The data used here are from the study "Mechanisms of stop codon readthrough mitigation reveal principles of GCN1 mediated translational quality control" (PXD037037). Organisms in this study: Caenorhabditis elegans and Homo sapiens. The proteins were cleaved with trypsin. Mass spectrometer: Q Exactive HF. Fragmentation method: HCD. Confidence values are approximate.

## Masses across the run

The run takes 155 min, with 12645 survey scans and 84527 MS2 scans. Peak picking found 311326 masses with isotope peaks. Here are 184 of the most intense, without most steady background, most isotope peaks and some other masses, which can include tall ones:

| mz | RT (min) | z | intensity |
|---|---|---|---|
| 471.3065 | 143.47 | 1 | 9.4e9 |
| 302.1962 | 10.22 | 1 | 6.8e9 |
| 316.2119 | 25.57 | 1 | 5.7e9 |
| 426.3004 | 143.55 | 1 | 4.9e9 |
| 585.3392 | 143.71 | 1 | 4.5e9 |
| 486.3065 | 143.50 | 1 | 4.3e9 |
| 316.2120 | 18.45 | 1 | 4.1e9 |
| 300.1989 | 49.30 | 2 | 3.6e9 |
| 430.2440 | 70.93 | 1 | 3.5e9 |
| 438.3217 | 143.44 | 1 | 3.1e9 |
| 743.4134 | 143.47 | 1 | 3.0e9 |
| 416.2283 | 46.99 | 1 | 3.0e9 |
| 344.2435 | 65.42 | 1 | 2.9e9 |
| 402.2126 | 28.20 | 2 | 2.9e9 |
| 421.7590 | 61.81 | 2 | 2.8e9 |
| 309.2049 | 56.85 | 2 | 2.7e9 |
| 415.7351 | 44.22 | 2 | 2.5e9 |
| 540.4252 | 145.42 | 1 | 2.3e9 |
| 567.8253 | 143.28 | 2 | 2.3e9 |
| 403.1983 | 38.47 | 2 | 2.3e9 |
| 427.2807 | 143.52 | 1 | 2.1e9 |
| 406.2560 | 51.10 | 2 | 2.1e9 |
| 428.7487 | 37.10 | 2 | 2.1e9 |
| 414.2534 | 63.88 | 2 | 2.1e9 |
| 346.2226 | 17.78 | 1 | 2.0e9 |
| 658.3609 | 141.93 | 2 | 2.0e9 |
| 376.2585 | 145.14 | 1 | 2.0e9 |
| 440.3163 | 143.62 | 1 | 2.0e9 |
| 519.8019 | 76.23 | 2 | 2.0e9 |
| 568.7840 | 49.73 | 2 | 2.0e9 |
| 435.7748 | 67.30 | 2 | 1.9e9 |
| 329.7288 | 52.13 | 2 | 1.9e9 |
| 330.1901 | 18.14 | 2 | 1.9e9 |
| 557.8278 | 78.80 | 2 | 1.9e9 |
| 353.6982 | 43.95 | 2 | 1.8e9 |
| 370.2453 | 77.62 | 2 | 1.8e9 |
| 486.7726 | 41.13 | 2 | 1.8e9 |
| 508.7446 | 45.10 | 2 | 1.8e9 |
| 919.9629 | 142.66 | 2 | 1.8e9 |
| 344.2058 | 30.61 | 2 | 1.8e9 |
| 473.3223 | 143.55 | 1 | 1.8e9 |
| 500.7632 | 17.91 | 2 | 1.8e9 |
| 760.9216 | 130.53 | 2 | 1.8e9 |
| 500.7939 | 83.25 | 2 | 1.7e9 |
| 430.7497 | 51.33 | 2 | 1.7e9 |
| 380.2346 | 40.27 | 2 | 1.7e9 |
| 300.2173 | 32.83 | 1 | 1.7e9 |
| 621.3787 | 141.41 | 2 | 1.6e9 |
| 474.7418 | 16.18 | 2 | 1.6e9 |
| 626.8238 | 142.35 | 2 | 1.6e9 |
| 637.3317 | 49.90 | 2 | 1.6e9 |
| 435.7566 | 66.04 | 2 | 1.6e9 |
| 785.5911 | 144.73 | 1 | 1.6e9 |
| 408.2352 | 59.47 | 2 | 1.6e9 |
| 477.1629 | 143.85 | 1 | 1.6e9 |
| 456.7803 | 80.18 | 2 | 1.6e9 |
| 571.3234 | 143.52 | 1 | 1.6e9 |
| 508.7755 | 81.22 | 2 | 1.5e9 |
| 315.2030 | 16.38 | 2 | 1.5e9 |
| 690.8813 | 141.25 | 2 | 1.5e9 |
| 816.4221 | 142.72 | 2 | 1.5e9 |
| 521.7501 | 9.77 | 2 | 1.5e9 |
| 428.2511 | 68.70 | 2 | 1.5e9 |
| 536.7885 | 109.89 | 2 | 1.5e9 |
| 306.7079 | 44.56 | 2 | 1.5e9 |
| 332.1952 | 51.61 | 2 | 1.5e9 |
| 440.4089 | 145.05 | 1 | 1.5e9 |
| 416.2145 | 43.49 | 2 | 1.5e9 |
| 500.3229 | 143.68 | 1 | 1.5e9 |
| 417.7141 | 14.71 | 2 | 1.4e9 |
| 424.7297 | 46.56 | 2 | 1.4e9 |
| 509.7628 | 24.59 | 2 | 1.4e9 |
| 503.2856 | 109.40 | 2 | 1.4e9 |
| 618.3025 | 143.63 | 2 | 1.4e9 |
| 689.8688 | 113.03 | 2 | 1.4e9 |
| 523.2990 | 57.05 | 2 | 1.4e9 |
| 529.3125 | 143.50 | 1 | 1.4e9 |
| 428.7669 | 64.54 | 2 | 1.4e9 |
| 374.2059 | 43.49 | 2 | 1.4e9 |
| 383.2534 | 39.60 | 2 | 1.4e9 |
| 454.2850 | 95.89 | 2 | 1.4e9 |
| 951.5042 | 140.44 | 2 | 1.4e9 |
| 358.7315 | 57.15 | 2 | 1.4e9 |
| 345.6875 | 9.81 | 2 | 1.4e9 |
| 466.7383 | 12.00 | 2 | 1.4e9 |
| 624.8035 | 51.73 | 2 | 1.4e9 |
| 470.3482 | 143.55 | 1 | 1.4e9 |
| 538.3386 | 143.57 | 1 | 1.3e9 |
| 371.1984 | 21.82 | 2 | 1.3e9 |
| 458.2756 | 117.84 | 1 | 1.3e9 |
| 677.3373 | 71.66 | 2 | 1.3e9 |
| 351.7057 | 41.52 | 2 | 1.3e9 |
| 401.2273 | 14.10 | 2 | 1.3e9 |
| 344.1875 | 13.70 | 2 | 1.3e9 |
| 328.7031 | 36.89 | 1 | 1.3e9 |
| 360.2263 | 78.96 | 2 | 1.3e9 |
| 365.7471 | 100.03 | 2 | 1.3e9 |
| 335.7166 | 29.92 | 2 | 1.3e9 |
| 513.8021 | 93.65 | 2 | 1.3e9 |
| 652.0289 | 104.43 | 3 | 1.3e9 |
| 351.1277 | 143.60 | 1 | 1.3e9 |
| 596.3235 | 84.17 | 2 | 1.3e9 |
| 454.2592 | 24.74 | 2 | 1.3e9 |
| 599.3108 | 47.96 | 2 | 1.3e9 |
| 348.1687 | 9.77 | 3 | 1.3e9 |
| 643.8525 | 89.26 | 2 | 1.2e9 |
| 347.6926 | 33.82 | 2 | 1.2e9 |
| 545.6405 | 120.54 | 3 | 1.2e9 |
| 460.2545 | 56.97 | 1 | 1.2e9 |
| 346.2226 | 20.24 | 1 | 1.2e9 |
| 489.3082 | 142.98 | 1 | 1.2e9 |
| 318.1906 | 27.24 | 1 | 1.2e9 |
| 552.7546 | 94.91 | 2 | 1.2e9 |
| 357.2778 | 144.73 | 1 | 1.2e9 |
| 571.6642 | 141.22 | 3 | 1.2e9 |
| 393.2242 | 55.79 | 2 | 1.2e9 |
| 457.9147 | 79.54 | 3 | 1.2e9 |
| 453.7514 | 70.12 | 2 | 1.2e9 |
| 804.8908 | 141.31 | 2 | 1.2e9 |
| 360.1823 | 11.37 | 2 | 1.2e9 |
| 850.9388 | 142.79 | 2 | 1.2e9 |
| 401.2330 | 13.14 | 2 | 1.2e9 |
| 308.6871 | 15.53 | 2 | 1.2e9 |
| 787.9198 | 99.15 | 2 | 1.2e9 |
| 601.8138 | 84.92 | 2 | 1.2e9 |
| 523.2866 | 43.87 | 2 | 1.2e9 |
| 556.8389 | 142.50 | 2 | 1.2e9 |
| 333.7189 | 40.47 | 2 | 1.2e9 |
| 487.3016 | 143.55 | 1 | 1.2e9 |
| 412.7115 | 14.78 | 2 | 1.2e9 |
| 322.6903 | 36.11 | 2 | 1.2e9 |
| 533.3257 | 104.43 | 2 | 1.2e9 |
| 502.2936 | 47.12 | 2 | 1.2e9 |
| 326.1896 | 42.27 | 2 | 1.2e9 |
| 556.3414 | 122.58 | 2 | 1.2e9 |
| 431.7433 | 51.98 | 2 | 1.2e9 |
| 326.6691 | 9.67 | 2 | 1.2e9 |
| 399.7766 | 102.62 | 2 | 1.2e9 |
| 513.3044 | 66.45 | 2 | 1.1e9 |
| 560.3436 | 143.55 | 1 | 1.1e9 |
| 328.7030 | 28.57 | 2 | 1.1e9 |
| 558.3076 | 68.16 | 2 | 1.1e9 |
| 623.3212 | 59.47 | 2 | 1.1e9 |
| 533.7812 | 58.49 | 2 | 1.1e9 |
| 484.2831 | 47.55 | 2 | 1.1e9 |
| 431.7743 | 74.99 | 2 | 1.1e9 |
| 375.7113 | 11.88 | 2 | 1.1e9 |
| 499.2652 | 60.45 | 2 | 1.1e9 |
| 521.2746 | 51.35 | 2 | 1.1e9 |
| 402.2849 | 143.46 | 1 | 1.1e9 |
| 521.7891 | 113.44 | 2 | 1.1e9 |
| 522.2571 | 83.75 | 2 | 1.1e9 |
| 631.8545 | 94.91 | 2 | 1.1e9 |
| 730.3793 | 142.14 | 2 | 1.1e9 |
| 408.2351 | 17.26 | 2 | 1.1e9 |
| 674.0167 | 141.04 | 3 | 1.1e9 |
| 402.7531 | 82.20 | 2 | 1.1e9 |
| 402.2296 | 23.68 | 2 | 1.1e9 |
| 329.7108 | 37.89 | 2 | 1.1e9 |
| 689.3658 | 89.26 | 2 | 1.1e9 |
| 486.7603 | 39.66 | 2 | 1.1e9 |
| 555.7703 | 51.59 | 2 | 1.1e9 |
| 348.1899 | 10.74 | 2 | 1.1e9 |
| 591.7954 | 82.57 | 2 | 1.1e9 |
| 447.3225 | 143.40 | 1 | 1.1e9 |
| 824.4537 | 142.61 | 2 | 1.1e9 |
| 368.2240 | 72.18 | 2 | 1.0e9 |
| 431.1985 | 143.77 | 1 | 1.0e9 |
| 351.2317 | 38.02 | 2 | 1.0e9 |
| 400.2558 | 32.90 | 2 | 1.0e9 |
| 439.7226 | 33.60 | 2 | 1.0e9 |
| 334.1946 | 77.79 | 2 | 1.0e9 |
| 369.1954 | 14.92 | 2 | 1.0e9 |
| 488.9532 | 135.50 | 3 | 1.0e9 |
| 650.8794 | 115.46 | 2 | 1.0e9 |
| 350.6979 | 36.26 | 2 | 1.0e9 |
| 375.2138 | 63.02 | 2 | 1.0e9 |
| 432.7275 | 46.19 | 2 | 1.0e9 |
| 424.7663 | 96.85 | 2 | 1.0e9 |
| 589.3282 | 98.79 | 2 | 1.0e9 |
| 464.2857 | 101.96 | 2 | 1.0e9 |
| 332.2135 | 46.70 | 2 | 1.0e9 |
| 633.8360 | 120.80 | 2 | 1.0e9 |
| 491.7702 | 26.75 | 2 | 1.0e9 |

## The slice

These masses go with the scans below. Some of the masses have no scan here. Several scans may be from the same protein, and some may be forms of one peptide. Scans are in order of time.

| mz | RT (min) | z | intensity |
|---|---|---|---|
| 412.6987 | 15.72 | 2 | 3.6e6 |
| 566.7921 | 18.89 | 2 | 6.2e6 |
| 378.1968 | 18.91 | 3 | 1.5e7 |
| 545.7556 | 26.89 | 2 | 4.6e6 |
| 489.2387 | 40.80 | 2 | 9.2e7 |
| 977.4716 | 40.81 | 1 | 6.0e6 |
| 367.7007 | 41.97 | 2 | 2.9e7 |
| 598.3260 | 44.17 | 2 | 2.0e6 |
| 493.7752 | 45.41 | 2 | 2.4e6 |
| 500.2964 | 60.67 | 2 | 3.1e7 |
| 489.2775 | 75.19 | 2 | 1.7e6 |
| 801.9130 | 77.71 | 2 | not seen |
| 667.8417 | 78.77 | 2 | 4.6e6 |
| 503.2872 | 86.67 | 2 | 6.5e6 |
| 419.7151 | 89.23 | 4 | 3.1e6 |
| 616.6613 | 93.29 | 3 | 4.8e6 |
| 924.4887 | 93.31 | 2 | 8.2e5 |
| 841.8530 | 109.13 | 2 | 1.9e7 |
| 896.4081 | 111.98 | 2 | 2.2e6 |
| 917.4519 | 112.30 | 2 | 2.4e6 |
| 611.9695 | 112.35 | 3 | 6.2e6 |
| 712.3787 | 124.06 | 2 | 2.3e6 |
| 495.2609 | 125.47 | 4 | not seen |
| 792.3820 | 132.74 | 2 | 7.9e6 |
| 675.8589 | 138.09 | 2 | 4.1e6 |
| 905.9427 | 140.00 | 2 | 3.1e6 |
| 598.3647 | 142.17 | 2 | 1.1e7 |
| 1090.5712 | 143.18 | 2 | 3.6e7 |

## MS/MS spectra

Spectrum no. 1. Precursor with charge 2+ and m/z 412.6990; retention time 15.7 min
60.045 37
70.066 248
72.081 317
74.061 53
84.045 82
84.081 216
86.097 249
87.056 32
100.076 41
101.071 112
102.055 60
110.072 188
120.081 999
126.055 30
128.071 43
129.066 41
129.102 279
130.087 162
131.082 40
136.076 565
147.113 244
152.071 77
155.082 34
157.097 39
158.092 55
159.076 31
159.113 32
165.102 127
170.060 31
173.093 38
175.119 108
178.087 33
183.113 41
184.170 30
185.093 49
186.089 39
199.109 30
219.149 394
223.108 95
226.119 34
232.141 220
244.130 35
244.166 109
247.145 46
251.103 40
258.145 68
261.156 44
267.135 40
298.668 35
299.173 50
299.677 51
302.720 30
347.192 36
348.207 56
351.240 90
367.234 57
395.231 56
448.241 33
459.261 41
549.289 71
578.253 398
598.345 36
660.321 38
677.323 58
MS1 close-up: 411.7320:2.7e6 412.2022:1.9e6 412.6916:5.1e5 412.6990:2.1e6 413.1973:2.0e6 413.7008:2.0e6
Candidate sequences: {"FVGSSDGR": 0.50, "something else": 0.50}
Labelled peaks: 60.045 = imm(S); 72.081 = imm(V); 120.081 = imm(F); 158.092 = y1-NH3; 175.119 = y1; 219.149 = a2; 226.119 = int(VGS-H2O); 232.141 = y2; 244.130 = int(VGS); 247.145 = b2; 578.253 = y6; 677.323 = y7

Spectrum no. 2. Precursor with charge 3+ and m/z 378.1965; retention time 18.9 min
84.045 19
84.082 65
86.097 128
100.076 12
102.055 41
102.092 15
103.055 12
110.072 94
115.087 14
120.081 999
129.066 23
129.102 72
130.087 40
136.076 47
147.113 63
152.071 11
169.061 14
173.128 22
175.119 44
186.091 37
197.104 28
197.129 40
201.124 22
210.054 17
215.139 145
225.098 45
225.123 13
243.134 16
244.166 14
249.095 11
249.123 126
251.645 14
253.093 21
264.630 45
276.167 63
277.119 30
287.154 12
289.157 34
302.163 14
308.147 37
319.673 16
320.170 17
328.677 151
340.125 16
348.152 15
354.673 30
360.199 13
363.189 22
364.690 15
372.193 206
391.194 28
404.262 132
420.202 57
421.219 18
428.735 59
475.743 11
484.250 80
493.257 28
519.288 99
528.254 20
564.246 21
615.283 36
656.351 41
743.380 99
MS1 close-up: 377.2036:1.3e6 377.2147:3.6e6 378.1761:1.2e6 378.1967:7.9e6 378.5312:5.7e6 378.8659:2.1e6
Candidate sequences: {"FEISHDTRK": 0.99}
Labelled peaks: 84.045 = imm(E-H2O); 84.082 = imm(K-NH3); 86.097 = imm(L/I); 102.055 = imm(E); 110.072 = imm(H); 120.081 = imm(F); 129.102 = y1-H2O; 130.087 = y1-NH3; 147.113 = y1; 173.128 = int(IS-CO); 197.104 = int(SH-CO); 201.124 = int(IS); 215.139 = int(EI-CO); 225.098 = int(SH); 225.123 = int(EI-H2O); 243.134 = int(EI); 249.123 = a2; 253.093 = int(HD); 277.119 = b2; 319.673 = y5-H2O++; 328.677 = y5++; 340.125 = int(SHD); 363.189 = y6-H2O++; 372.193 = y6++; 404.262 = y3; 428.735 = y7++; 484.250 = y8-H2O++; 493.257 = y8++; 519.288 = y4; 656.351 = y5; 743.380 = y6

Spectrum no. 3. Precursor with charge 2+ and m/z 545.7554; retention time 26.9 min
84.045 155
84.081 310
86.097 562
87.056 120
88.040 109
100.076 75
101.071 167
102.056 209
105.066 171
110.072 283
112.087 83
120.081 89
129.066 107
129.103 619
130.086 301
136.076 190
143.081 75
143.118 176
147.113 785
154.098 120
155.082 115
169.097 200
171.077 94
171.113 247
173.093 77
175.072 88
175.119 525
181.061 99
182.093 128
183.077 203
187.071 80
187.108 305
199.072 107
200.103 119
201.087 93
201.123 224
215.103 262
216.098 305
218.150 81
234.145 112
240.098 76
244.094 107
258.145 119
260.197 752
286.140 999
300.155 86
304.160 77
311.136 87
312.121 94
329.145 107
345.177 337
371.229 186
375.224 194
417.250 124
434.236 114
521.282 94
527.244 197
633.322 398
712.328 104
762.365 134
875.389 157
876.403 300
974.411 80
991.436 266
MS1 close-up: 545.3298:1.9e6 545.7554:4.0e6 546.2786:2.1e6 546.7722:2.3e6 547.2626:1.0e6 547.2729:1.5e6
Candidate sequences: {"VDNESELER": 0.99}
Labelled peaks: 84.045 = imm(E-H2O); 86.097 = imm(L/I); 87.056 = imm(N); 88.040 = imm(D); 102.056 = imm(E); 112.087 = imm(R-NH3); 175.119 = y1; 187.108 = a2; 215.103 = b2; 304.160 = y2; 311.136 = b3-H2O; 312.121 = b3-NH3; 329.145 = b3; 417.250 = y3; 633.322 = y5; 762.365 = y6; 876.403 = y7; 974.411 = y8-NH3; 991.436 = y8

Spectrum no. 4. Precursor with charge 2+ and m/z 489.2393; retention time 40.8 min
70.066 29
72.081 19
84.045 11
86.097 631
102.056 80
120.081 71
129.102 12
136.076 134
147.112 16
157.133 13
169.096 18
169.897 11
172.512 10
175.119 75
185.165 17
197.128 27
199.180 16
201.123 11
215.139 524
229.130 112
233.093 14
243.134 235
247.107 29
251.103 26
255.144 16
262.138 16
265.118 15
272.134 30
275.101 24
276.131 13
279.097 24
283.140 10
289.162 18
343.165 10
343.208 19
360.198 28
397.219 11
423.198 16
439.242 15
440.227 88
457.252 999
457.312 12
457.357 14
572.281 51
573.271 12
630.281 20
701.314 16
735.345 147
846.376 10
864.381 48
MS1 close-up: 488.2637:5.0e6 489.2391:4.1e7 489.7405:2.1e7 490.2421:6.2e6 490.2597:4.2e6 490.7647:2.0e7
Candidate sequences: {"LEYDPANR": 0.99}
Labelled peaks: 70.066 = imm(P); 84.045 = imm(E-H2O); 86.097 = imm(L/I); 102.056 = imm(E); 136.076 = imm(Y); 169.096 = int(PA); 175.119 = y1; 215.139 = a2; 229.130 = y4++; 243.134 = b2; 251.103 = int(YD-CO); 272.134 = y2-NH3; 279.097 = int(YD); 283.140 = int(PAN); 289.162 = y2; 360.198 = y3; 439.242 = y4-H2O; 440.227 = y4-NH3; 457.252 = y4; 572.281 = y5; 735.345 = y6; 846.376 = y7-H2O; 864.381 = y7

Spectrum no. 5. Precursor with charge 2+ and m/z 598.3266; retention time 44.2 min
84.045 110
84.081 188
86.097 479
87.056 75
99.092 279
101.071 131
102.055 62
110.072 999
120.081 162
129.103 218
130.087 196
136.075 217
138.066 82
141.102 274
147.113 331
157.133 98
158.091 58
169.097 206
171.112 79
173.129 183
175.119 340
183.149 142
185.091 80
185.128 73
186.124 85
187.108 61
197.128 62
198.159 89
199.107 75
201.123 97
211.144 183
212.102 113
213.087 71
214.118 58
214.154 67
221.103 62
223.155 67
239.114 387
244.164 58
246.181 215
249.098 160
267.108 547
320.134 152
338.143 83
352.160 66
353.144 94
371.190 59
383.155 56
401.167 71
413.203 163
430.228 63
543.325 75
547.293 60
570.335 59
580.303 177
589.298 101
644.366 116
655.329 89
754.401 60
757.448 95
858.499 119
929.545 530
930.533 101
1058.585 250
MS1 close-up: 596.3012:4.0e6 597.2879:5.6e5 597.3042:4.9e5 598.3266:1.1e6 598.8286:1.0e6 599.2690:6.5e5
Candidate sequences: {"HEATITPSAIR": 0.99}
Labelled peaks: 84.045 = imm(E-H2O); 86.097 = imm(L/I); 102.055 = imm(E); 110.072 = imm(H); 157.133 = int(AI-CO); 158.091 = y1-NH3; 171.112 = int(TP-CO); 175.119 = y1; 185.091 = int(PS); 185.128 = int(AI); 199.107 = int(TP); 239.114 = a2; 249.098 = b2-H2O; 267.108 = b2; 320.134 = b3-H2O; 338.143 = b3; 543.325 = y5; 644.366 = y6; 757.448 = y7; 858.499 = y8; 929.545 = y9; 1058.585 = y10

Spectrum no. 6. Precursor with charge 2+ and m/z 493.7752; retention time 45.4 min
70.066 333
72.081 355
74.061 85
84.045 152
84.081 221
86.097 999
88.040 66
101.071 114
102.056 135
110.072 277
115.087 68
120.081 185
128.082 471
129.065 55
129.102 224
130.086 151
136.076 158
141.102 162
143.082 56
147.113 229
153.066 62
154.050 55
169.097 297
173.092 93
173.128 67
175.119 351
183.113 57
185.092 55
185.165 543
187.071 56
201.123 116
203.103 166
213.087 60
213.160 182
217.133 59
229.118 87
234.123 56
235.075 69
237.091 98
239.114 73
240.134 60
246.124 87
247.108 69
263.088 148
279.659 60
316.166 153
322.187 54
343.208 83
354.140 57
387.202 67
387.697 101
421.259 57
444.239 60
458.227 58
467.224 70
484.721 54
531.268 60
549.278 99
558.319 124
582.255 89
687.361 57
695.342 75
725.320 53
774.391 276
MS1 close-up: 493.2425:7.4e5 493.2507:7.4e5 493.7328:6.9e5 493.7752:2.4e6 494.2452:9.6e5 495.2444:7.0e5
Candidate sequences: {"VISEHVFR": 0.99}
Labelled peaks: 72.081 = imm(V); 84.045 = imm(E-H2O); 86.097 = imm(L/I); 102.056 = imm(E); 110.072 = imm(H); 120.081 = imm(F); 173.128 = int(IS-CO); 175.119 = y1; 183.113 = int(IS-H2O); 185.165 = a2; 201.123 = int(IS); 213.160 = b2; 279.659 = y4++; 322.187 = y2; 354.140 = int(SEH); 387.697 = y6++; 421.259 = y3; 444.239 = y7++; 467.224 = int(ISEH); 558.319 = y4; 687.361 = y5; 774.391 = y6

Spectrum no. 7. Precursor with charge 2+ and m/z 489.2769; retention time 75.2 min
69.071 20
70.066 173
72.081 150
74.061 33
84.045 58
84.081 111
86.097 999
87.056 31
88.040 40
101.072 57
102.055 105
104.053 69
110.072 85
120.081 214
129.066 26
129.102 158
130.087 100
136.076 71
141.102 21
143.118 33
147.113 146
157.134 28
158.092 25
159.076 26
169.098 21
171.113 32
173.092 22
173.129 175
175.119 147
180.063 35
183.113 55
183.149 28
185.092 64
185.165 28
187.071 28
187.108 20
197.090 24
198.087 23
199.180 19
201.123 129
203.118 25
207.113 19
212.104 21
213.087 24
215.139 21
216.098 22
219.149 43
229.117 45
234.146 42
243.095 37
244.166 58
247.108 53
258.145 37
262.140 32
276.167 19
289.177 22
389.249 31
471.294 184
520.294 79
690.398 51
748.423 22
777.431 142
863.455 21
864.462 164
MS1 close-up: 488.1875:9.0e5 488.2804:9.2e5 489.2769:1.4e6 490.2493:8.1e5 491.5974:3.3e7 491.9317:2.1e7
Candidate sequences: {"ISSGLMLTR": 0.99}
Labelled peaks: 74.061 = imm(T); 86.097 = imm(L/I); 104.053 = imm(M); 143.118 = int(GL-CO); 158.092 = y1-NH3; 171.113 = int(GL); 173.129 = a2; 175.119 = y1; 183.113 = b2-H2O; 201.123 = b2; 215.139 = int(LT); 258.145 = int(SGL); 276.167 = y2; 389.249 = y3; 520.294 = y4; 690.398 = y6; 777.431 = y7; 864.462 = y8

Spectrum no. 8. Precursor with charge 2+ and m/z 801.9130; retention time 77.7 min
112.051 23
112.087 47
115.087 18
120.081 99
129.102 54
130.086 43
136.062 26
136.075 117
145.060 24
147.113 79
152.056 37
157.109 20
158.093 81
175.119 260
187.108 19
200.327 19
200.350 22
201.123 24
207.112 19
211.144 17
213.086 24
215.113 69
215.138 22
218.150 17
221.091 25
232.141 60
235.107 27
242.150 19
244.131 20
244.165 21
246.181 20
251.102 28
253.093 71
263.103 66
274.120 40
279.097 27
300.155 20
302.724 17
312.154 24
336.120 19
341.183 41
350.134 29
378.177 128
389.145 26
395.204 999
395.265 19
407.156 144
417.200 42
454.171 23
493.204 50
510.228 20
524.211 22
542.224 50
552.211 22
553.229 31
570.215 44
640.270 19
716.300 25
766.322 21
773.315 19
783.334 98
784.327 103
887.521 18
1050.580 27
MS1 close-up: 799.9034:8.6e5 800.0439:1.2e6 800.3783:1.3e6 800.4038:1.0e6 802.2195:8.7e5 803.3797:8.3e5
Candidate sequences: {"HDSNVYGPVSTSLVK": 0.90}
Labelled peaks: 129.102 = y1-H2O; 130.086 = y1-NH3; 136.075 = imm(Y); 147.113 = y1; 246.181 = y2; 253.093 = b2; 454.171 = b4; 553.229 = b5; 716.300 = b6; 773.315 = b7; 887.521 = y9; 1050.580 = y10

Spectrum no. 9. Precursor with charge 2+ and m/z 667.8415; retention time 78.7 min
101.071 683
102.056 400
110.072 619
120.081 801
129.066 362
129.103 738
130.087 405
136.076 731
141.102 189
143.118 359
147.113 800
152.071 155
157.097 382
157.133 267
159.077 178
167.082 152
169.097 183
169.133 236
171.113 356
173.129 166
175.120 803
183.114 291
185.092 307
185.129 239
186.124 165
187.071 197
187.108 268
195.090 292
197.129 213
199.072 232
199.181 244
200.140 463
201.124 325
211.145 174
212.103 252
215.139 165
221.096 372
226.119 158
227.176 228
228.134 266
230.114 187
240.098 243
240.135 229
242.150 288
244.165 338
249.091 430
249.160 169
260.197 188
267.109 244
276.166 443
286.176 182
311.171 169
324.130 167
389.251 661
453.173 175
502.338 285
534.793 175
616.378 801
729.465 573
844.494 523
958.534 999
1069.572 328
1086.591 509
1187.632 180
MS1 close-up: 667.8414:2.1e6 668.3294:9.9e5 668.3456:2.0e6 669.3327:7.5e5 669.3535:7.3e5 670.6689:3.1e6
Candidate sequences: {"M[+15.9949]TQNDINILTR": 0.99}
Labelled peaks: 101.071 = imm(Q); 175.120 = y1; 185.092 = b2-CH4SO; 221.096 = a2; 249.091 = b2; 276.166 = y2; 389.251 = y3; 502.338 = y4; 534.793 = y9-H2O++; 616.378 = y5; 729.465 = y6; 844.494 = y7; 958.534 = y8; 1069.572 = y9-NH3; 1086.591 = y9; 1187.632 = y10

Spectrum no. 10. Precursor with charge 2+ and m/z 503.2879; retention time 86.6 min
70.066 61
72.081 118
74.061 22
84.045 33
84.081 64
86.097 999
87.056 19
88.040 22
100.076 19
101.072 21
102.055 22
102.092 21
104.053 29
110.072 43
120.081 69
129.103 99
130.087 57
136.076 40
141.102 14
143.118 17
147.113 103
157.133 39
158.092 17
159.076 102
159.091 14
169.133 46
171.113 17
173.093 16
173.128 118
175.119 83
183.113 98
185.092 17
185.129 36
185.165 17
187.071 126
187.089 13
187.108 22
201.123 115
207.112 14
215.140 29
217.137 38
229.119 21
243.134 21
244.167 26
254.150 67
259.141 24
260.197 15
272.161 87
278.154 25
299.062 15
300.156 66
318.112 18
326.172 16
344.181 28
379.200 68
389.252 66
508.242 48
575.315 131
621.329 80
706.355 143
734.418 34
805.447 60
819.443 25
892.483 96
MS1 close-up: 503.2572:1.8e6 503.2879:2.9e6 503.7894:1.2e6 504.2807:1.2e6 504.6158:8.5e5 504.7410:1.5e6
Candidate sequences: {"ISAILETMK": 0.99}
Labelled peaks: 74.061 = imm(T); 84.045 = imm(E-H2O); 84.081 = imm(K-NH3); 86.097 = imm(L/I); 102.055 = imm(E); 104.053 = imm(M); 129.103 = y1-H2O; 130.087 = y1-NH3; 147.113 = y1; 157.133 = int(AI-CO); 159.076 = int(SA); 173.128 = a2; 183.113 = b2-H2O; 185.129 = int(AI); 201.123 = b2; 215.140 = int(LE-CO); 243.134 = int(LE); 244.167 = a3; 254.150 = b3-H2O; 272.161 = b3; 278.154 = y2; 326.172 = int(LET-H2O); 344.181 = int(LET); 379.200 = y3; 508.242 = y4; 621.329 = y5; 734.418 = y6; 805.447 = y7; 892.483 = y8

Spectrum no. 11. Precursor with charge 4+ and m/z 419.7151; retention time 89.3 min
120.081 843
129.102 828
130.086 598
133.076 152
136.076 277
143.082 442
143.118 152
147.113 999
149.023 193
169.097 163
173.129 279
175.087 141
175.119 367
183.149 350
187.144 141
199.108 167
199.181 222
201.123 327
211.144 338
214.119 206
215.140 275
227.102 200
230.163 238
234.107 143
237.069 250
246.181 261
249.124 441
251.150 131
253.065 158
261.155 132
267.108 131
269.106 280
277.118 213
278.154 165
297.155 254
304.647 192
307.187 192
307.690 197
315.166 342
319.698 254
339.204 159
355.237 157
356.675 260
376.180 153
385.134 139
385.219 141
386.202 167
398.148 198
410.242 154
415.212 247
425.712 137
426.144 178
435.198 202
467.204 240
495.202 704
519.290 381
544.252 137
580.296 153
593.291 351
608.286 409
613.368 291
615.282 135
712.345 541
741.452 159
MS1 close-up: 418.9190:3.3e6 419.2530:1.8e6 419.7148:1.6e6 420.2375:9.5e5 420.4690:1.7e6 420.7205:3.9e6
Candidate sequences: {"LPEMHIIEPAEHMK via the M+1 peak": 0.99}
Labelled peaks: 129.102 = y1-H2O; 130.086 = y1-NH3; 147.113 = y1; 183.149 = a2; 211.144 = b2; 278.154 = y2; 304.647 = b5++; 356.675 = y6++; 398.148 = int(EMH); 415.212 = y3; 435.198 = int(PAEH); 495.202 = int(PEMH); 544.252 = y4; 608.286 = b5; 712.345 = y6

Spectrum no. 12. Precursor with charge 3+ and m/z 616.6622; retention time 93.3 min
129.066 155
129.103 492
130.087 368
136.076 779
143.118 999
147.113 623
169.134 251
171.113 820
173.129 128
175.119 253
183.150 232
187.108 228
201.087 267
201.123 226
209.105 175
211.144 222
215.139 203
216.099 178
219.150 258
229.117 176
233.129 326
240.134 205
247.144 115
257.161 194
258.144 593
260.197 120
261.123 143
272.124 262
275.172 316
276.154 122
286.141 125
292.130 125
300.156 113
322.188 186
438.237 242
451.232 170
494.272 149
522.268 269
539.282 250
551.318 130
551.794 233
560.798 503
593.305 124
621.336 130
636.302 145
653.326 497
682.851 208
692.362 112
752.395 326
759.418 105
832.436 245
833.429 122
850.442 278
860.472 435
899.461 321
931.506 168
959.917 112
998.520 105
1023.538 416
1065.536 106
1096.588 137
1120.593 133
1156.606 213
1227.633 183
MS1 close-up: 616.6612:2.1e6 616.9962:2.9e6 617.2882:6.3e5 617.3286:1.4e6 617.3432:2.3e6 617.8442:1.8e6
Candidate sequences: {"VAEALHAGTVFVNTYQK": 0.99}
Labelled peaks: 129.066 = int(AG); 129.103 = y1-H2O; 130.087 = y1-NH3; 136.076 = imm(Y); 143.118 = a2; 147.113 = y1; 171.113 = b2; 173.129 = int(TV-CO); 201.087 = int(AE); 201.123 = int(TV); 209.105 = int(HA); 216.099 = int(NT); 219.150 = int(VF-CO); 247.144 = int(VF); 257.161 = y2-H2O; 258.144 = y2-NH3; 272.124 = int(AEA); 275.172 = y2; 292.130 = int(YQ); 300.156 = b3; 322.188 = int(ALH); 438.237 = y3; 451.232 = int(EALH); 539.282 = y4; 621.336 = b6; 636.302 = y5-NH3; 653.326 = y5; 682.851 = y12++; 752.395 = y6; 832.436 = b9-H2O; 850.442 = b9; 899.461 = y7; 931.506 = b10-H2O; 998.520 = y8; 1096.588 = b11; 1156.606 = y10; 1227.633 = y11

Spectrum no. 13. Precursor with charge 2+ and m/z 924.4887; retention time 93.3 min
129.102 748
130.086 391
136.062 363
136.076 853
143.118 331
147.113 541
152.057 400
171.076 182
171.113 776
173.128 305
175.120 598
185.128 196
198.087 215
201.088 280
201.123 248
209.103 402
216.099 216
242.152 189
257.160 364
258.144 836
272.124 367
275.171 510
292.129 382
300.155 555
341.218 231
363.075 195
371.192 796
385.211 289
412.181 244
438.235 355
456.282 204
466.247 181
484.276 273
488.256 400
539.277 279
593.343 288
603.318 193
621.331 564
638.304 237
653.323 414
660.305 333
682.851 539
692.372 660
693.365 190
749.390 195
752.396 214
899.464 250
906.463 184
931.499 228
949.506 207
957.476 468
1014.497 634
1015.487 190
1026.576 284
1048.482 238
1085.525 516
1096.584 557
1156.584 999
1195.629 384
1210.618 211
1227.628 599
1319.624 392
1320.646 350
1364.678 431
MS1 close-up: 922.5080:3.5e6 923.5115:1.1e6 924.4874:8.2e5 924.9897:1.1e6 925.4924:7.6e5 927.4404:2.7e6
Same neutral mass as scan 12, at another charge and at about the same time. Recurring here: that scan's y3, y4, y5, y6, y7, y10, y11 and y12++.
Candidate sequences: {"VAEALHAGTVFVNTYQK": 0.99}
Labelled peaks: 129.102 = y1-H2O; 130.086 = y1-NH3; 136.076 = imm(Y); 143.118 = a2; 147.113 = y1; 171.113 = b2; 173.128 = int(TV-CO); 185.128 = int(AL); 198.087 = int(NT-H2O); 201.088 = int(AE); 201.123 = int(TV); 209.103 = int(HA); 216.099 = int(NT); 257.160 = y2-H2O; 258.144 = y2-NH3; 272.124 = int(AEA); 275.171 = y2; 292.129 = int(YQ); 300.155 = b3; 371.192 = b4; 438.235 = y3; 456.282 = a5; 466.247 = b10-H2O++; 484.276 = b5; 539.277 = y4; 593.343 = a6; 603.318 = b6-H2O; 621.331 = b6; 653.323 = y5; 682.851 = y12++; 692.372 = b7; 749.390 = b8; 752.396 = y6; 899.464 = y7; 931.499 = b10-H2O; 949.506 = b10; 1096.584 = b11; 1156.584 = y10; 1195.629 = b12; 1210.618 = y11-NH3; 1227.628 = y11; 1364.678 = y12

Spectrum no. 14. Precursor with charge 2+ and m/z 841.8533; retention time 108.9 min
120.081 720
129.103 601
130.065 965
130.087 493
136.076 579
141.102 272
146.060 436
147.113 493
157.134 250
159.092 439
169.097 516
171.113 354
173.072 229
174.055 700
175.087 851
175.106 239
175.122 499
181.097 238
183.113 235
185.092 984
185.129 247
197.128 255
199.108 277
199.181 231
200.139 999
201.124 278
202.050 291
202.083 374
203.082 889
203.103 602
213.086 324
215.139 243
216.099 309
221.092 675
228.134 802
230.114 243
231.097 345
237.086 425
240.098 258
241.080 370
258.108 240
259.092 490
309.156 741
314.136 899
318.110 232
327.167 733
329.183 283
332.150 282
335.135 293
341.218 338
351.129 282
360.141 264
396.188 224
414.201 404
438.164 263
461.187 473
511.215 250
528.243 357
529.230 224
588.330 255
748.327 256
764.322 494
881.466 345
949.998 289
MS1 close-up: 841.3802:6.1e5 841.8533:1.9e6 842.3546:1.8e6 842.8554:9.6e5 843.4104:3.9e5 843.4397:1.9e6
Candidate sequences: no confident match

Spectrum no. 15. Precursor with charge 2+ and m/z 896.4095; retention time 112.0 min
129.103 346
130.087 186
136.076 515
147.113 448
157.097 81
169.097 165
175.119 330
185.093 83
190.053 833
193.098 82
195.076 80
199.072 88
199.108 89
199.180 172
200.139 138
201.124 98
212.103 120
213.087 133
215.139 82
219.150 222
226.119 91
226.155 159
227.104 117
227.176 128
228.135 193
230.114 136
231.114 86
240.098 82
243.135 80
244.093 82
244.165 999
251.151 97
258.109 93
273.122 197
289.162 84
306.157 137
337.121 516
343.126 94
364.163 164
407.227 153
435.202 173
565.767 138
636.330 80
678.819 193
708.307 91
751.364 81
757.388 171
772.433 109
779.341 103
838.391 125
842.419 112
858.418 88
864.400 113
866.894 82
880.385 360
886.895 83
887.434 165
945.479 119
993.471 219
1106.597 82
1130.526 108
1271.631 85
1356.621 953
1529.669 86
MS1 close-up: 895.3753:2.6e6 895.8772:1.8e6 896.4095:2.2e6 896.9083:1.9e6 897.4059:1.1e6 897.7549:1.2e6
Candidate sequences: {"[+42.0106]-M[+15.9949]FVPEHITATGDEMR": 0.99}
Labelled peaks: 175.119 = y1; 190.053 = b1; 212.103 = int(ATG-H2O); 230.114 = int(ATG); 273.122 = b2-CH4SO; 306.157 = y2; 337.121 = b2; 364.163 = int(PEH); 435.202 = y3; 565.767 = y10++; 678.819 = y12++; 708.307 = y6; 779.341 = y7; 880.385 = y8; 993.471 = y9; 1130.526 = y10; 1356.621 = y12

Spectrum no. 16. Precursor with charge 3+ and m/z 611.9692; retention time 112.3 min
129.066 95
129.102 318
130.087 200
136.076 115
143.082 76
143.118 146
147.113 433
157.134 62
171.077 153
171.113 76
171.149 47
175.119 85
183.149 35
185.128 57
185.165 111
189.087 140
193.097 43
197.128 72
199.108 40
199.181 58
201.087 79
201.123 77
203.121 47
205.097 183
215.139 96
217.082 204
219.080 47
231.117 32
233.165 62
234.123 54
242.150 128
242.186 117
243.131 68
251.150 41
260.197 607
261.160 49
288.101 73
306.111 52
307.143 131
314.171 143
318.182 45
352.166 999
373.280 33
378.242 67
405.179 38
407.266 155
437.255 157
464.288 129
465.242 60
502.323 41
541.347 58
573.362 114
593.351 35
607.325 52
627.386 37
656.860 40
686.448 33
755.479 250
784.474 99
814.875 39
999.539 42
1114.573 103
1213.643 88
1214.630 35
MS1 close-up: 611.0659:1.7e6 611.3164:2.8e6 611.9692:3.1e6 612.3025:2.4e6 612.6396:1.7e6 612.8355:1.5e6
Candidate sequences: {"TDSSMVVDEDPLRELK": 0.95}
Labelled peaks: 129.102 = y1-H2O; 130.087 = y1-NH3; 147.113 = y1; 189.087 = a2; 217.082 = b2; 242.186 = y2-H2O; 260.197 = y2; 288.101 = int(SSM-H2O); 306.111 = int(SSM); 314.171 = int(VVD); 378.242 = y6++; 405.179 = int(SSMV); 607.325 = y10++; 656.860 = y11++; 755.479 = y6; 999.539 = y8; 1114.573 = y9; 1213.643 = y10

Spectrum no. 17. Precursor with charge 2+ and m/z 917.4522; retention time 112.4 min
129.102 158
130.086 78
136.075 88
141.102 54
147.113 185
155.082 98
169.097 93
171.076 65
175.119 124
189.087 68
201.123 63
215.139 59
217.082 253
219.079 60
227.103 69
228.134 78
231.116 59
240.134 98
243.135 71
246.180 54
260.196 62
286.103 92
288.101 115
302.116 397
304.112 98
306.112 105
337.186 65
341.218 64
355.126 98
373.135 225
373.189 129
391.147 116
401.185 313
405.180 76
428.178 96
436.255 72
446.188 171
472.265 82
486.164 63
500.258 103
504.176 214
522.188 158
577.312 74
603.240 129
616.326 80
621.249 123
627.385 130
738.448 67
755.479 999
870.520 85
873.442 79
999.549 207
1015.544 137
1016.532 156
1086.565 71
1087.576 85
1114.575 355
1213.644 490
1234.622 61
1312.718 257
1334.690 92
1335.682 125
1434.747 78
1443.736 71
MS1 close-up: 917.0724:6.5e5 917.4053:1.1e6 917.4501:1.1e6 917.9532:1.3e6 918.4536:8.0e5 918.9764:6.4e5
The same neutral mass as scan 16, at another charge and at about the same time. Shared peaks include scan 16's b2, y1, y2, y6, y8, y9 and y10.
Candidate sequences: {"TDSSMVVDEDPLRELK": 0.99}
Labelled peaks: 129.102 = y1-H2O; 130.086 = y1-NH3; 147.113 = y1; 189.087 = a2; 215.139 = int(EL-CO); 217.082 = b2; 219.079 = int(SM); 231.116 = int(MV); 243.135 = int(EL); 260.196 = y2; 286.103 = b3-H2O; 288.101 = int(SSM-H2O); 304.112 = b3; 306.112 = int(SSM); 373.135 = b4-H2O; 391.147 = b4; 405.180 = int(SSMV); 504.176 = b5-H2O; 522.188 = b5; 603.240 = b6-H2O; 621.249 = b6; 738.448 = y6-NH3; 755.479 = y6; 999.549 = y8; 1114.575 = y9; 1213.644 = y10; 1312.718 = y11; 1443.736 = y12

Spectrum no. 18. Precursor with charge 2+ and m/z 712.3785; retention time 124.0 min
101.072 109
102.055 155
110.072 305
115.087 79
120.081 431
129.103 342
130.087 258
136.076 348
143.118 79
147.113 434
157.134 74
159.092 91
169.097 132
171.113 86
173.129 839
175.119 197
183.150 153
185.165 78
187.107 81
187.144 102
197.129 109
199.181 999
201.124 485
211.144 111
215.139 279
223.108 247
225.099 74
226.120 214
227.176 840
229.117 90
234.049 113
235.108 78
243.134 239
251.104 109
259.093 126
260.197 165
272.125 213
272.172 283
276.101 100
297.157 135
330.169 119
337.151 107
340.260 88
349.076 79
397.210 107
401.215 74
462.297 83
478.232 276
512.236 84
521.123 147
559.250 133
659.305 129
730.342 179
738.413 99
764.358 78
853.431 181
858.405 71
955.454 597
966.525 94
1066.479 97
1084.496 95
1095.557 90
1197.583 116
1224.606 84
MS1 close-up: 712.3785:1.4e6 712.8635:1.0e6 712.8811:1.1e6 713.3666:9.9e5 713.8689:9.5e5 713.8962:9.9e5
Candidate sequences: {"LIIEPQAFDSYK": 0.99}
Labelled peaks: 101.072 = imm(Q); 102.055 = imm(E); 120.081 = imm(F); 129.103 = y1-H2O; 130.087 = y1-NH3; 136.076 = imm(Y); 147.113 = y1; 199.181 = a2; 215.139 = int(IE-CO); 223.108 = int(SY-CO); 226.120 = int(PQ); 227.176 = b2; 243.134 = int(IE); 251.104 = int(SY); 297.157 = int(PQA); 340.260 = b3; 397.210 = y3; 478.232 = y8++; 512.236 = y4; 559.250 = int(PQAFD); 659.305 = y5; 730.342 = y6; 858.405 = y7; 955.454 = y8; 1066.479 = y9-H2O; 1084.496 = y9; 1197.583 = y10
Probably mixed in: SLEEIDFETTLK, charge 2, m/z 712.86; its peaks: 201.124 = b2; 260.197 = y2; 330.169 = b3; 462.297 = y4; 853.431 = y7; 1095.557 = y9; 1224.606 = y10

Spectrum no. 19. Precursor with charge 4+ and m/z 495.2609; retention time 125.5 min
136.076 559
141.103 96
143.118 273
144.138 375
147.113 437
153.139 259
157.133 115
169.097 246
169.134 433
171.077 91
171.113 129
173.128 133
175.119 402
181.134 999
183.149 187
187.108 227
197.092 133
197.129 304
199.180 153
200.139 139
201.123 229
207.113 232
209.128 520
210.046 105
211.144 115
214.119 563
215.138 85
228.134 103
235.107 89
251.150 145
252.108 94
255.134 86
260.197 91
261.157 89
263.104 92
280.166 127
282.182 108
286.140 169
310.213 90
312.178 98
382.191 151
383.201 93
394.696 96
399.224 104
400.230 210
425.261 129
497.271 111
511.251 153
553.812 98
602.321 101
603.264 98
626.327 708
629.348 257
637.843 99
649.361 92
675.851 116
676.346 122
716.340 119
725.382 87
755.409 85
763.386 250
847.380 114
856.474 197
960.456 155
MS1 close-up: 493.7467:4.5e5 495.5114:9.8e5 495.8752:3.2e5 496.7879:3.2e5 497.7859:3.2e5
Candidate sequences: {"QSLEAVEDLHNIGFLHR": 0.90}
Labelled peaks: 175.119 = y1; 312.178 = y2; 425.261 = y3; 497.271 = y8++; 511.251 = b5-H2O; 553.812 = y9++; 602.321 = y10-H2O++; 629.348 = y5; 675.851 = y11++; 725.382 = y12++; 856.474 = y7

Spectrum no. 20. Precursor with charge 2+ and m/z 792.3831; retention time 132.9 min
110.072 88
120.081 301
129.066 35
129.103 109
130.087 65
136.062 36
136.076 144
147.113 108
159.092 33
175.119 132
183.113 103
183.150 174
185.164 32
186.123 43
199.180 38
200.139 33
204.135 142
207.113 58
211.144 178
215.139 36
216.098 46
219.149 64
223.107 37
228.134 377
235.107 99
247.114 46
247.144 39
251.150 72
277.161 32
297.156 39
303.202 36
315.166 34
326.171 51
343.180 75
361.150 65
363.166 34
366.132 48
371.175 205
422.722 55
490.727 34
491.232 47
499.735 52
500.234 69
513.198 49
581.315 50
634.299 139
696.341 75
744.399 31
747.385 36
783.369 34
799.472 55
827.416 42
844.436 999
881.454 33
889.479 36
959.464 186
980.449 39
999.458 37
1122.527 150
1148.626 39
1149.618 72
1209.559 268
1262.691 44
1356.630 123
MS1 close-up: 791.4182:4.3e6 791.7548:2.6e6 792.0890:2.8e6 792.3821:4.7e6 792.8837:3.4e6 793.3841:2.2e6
Candidate sequences: {"GAVFSYDPIGC[+57.0215]IER": 0.99}
Labelled peaks: 120.081 = imm(F); 129.066 = b2; 136.076 = imm(Y); 175.119 = y1; 183.150 = int(PI-CO); 200.139 = a3; 207.113 = int(FS-CO); 211.144 = int(PI); 219.149 = int(VF-CO); 228.134 = b3; 235.107 = int(FS); 247.144 = int(VF); 326.171 = int(DPI); 366.132 = int(SYD); 422.722 = y7++; 513.198 = int(FSYD); 634.299 = y5; 747.385 = y6; 783.369 = prec-H2O++; 827.416 = y7-NH3; 844.436 = y7; 959.464 = y8; 1122.527 = y9; 1209.559 = y10; 1356.630 = y11

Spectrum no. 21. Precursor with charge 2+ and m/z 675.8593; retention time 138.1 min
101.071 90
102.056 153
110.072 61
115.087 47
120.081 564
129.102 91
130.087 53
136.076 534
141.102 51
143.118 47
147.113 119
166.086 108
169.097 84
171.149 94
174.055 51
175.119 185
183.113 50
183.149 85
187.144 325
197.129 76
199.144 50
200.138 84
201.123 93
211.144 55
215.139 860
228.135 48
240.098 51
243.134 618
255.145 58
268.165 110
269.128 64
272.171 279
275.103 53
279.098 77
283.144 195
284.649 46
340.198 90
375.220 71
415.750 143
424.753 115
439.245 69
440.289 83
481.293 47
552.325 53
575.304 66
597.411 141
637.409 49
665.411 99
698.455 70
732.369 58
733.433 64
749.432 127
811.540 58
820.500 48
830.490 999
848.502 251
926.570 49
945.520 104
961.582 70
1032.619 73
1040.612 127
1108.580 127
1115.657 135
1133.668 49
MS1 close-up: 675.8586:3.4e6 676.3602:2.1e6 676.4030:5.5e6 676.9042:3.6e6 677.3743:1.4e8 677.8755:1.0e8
Against scan 4, the neutral mass is about 373.24 Da heavier. Shared peaks include that scan's b2. Shifted by that mass, divided by the ion's charge: that scan's y3 to 733.433 (y6 here), y4 to 830.490 (y7 here), y4++ to 415.750 (y7++ here), y5 to 945.520 (y8 here), y6 to 1108.580 (y9 here).
Candidate sequences: {"LEYDPANRLLF": 0.99}
Labelled peaks: 102.056 = imm(E); 120.081 = imm(F); 136.076 = imm(Y); 141.102 = int(PA-CO); 166.086 = y1; 169.097 = int(PA); 215.139 = a2; 243.134 = b2; 279.098 = int(YD); 415.750 = y7++; 439.245 = int(PANR); 552.325 = int(PANRL); 665.411 = int(PANRLL); 733.433 = y6; 830.490 = y7; 945.520 = y8; 1108.580 = y9
Probably mixed in: FYNDLTPILVR, charge 2, m/z 675.88; its peaks: 175.119 = y1; 597.411 = y5; 698.455 = y6; 811.540 = y7; 926.570 = y8; 1040.612 = y9

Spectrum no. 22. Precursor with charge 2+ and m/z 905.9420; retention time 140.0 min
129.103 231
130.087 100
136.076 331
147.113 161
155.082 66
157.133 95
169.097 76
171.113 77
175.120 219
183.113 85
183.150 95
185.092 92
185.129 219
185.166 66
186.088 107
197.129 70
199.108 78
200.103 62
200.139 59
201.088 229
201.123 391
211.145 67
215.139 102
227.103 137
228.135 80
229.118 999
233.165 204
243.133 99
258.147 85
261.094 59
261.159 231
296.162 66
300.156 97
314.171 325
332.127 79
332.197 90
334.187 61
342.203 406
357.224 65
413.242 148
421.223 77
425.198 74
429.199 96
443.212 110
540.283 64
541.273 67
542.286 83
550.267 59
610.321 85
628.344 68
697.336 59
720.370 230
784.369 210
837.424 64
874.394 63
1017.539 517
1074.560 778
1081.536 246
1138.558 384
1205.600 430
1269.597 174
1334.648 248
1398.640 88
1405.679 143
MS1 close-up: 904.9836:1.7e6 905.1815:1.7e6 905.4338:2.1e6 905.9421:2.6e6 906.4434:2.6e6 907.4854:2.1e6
Candidate sequences: {"VELAEMGPSISFEVM[+15.9949]R": 0.99}
Labelled peaks: 175.120 = y1; 201.123 = a2; 229.118 = b2; 296.162 = int(ELA-H2O); 314.171 = int(ELA); 332.127 = int(AEM); 342.203 = b3; 357.224 = y3-CH4SO; 413.242 = b4; 421.223 = y3; 443.212 = int(ELAE); 541.273 = y9++; 542.286 = b5; 550.267 = y4; 697.336 = y5; 720.370 = y6-CH4SO; 784.369 = y6; 1017.539 = y9-CH4SO; 1074.560 = y10-CH4SO; 1081.536 = y9; 1138.558 = y10; 1205.600 = y11-CH4SO; 1269.597 = y11; 1334.648 = y12-CH4SO; 1398.640 = y12; 1405.679 = y13-CH4SO

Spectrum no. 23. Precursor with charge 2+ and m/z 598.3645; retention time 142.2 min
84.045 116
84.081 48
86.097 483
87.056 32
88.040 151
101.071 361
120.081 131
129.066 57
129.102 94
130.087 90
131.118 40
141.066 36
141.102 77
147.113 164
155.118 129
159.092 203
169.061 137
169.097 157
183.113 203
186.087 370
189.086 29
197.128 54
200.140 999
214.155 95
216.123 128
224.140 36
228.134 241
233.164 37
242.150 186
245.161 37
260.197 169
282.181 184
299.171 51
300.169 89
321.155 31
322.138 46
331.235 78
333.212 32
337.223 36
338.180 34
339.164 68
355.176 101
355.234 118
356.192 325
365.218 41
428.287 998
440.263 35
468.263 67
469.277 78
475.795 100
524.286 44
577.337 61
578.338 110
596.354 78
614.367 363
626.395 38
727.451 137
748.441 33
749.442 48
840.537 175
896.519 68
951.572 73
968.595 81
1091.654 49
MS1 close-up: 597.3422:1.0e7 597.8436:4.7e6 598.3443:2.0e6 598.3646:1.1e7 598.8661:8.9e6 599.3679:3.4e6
Candidate sequences: {"NLQLIWPALK": 0.99}
Labelled peaks: 84.045 = imm(Q-NH3); 84.081 = imm(K-NH3); 86.097 = imm(L/I); 87.056 = a1; 101.071 = imm(Q); 129.102 = y1-H2O; 130.087 = y1-NH3; 141.102 = int(PA-CO); 147.113 = y1; 159.092 = imm(W); 169.097 = int(PA); 200.140 = a2; 214.155 = int(LQ-CO); 228.134 = b2; 242.150 = int(LQ); 260.197 = y2; 282.181 = int(PAL); 299.171 = y5-NH3++; 300.169 = int(IW); 331.235 = y3; 338.180 = b3-H2O; 339.164 = b3-NH3; 355.176 = int(WPA); 355.234 = int(LQL); 356.192 = b3; 428.287 = y4; 468.263 = int(IWPA); 469.277 = b4; 614.367 = y5; 727.451 = y6; 840.537 = y7; 951.572 = y8-NH3; 968.595 = y8

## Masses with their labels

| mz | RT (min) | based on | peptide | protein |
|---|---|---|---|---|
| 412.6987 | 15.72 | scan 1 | FVGSSDGR (uncertain) | alh-3, if the peptide is right |
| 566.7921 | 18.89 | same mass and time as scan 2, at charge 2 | FEISHDTRK | hpo-19 |
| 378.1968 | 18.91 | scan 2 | FEISHDTRK | hpo-19 |
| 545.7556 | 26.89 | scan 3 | VDNESELER | Y39B6A.34 |
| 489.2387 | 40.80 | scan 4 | LEYDPANR | hpo-19 |
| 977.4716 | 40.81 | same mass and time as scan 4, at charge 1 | LEYDPANR | hpo-19 |
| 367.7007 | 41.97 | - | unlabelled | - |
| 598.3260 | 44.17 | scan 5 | HEATITPSAIR | mrpl-38 |
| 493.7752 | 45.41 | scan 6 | VISEHVFR | pro-2 |
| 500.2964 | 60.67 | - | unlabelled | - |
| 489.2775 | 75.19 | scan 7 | ISSGLMLTR | Dimethylglycine dehydrogenase, mitochondrial (A0A486WWC6) |
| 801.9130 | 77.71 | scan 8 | HDSNVYGPVSTSLVK | immp-2 |
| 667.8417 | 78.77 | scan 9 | M[+15.9949]TQNDINILTR | pbs-6 |
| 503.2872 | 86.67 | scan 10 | ISAILETMK | pro-2 |
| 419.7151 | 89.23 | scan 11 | LPEMHIIEPAEHMK via the M+1 peak | mrpl-38 |
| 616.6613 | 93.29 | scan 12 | VAEALHAGTVFVNTYQK | alh-3 |
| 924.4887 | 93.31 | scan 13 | VAEALHAGTVFVNTYQK | alh-3 |
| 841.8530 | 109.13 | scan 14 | unlabelled | - |
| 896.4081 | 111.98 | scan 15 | [+42.0106]-M[+15.9949]FVPEHITATGDEMR | mff-2 |
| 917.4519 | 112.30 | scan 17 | TDSSMVVDEDPLRELK | mff-2 |
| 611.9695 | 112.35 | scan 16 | TDSSMVVDEDPLRELK | mff-2 |
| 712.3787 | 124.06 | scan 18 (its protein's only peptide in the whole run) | LIIEPQAFDSYK | Y17G7B.18 (rests on one peptide) |
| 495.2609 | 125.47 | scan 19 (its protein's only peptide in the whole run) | QSLEAVEDLHNIGFLHR | non-specific serine/threonine protein kinase (Q23546) (rests on one peptide) |
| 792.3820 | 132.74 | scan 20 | GAVFSYDPIGC[+57.0215]IER | pbs-6 |
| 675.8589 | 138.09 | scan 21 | LEYDPANRLLF | hpo-19 |
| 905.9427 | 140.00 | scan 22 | VELAEMGPSISFEVM[+15.9949]R | Y54E10A.10 |
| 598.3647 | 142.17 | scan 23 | NLQLIWPALK | Y39B6A.34 |
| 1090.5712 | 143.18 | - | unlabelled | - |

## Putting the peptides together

- Scans 2, 4 and 21: 3 peptides of NADH-cytochrome b5 reductase (hpo-19, O16521). These scans cover residues 59-67 and 299-309 of its 309 residues.
- Scans 3 and 23: 2 peptides of COA8 family protein Y39B6A.34, mitochondrial (Y39B6A.34, Q8MYM9). These scans cover residues 37-45 and 121-130 of its 142 residues.
- Scans 5 and 11: 2 peptides of Large ribosomal subunit protein mL38 (mrpl-38, Q9BL86). These scans cover residues 61-74 and 287-297 of its 413 residues.
- Scans 6 and 10: 2 peptides of Nucleolar complex protein 2 homolog (pro-2, O17580). These scans cover residues 529-536 and 562-570 of its 715 residues.
- Scans 9 and 20: 2 peptides of Proteasome subunit beta type-1 (pbs-6, P34286). These scans cover residues 71-81 and 162-175 of its 258 residues.
- Scans 15, 16 and 17: 2 peptides of Mitochondrial fission factor (mff-2, P91344). These scans cover residues 1-15 and 98-113 of its 161 residues.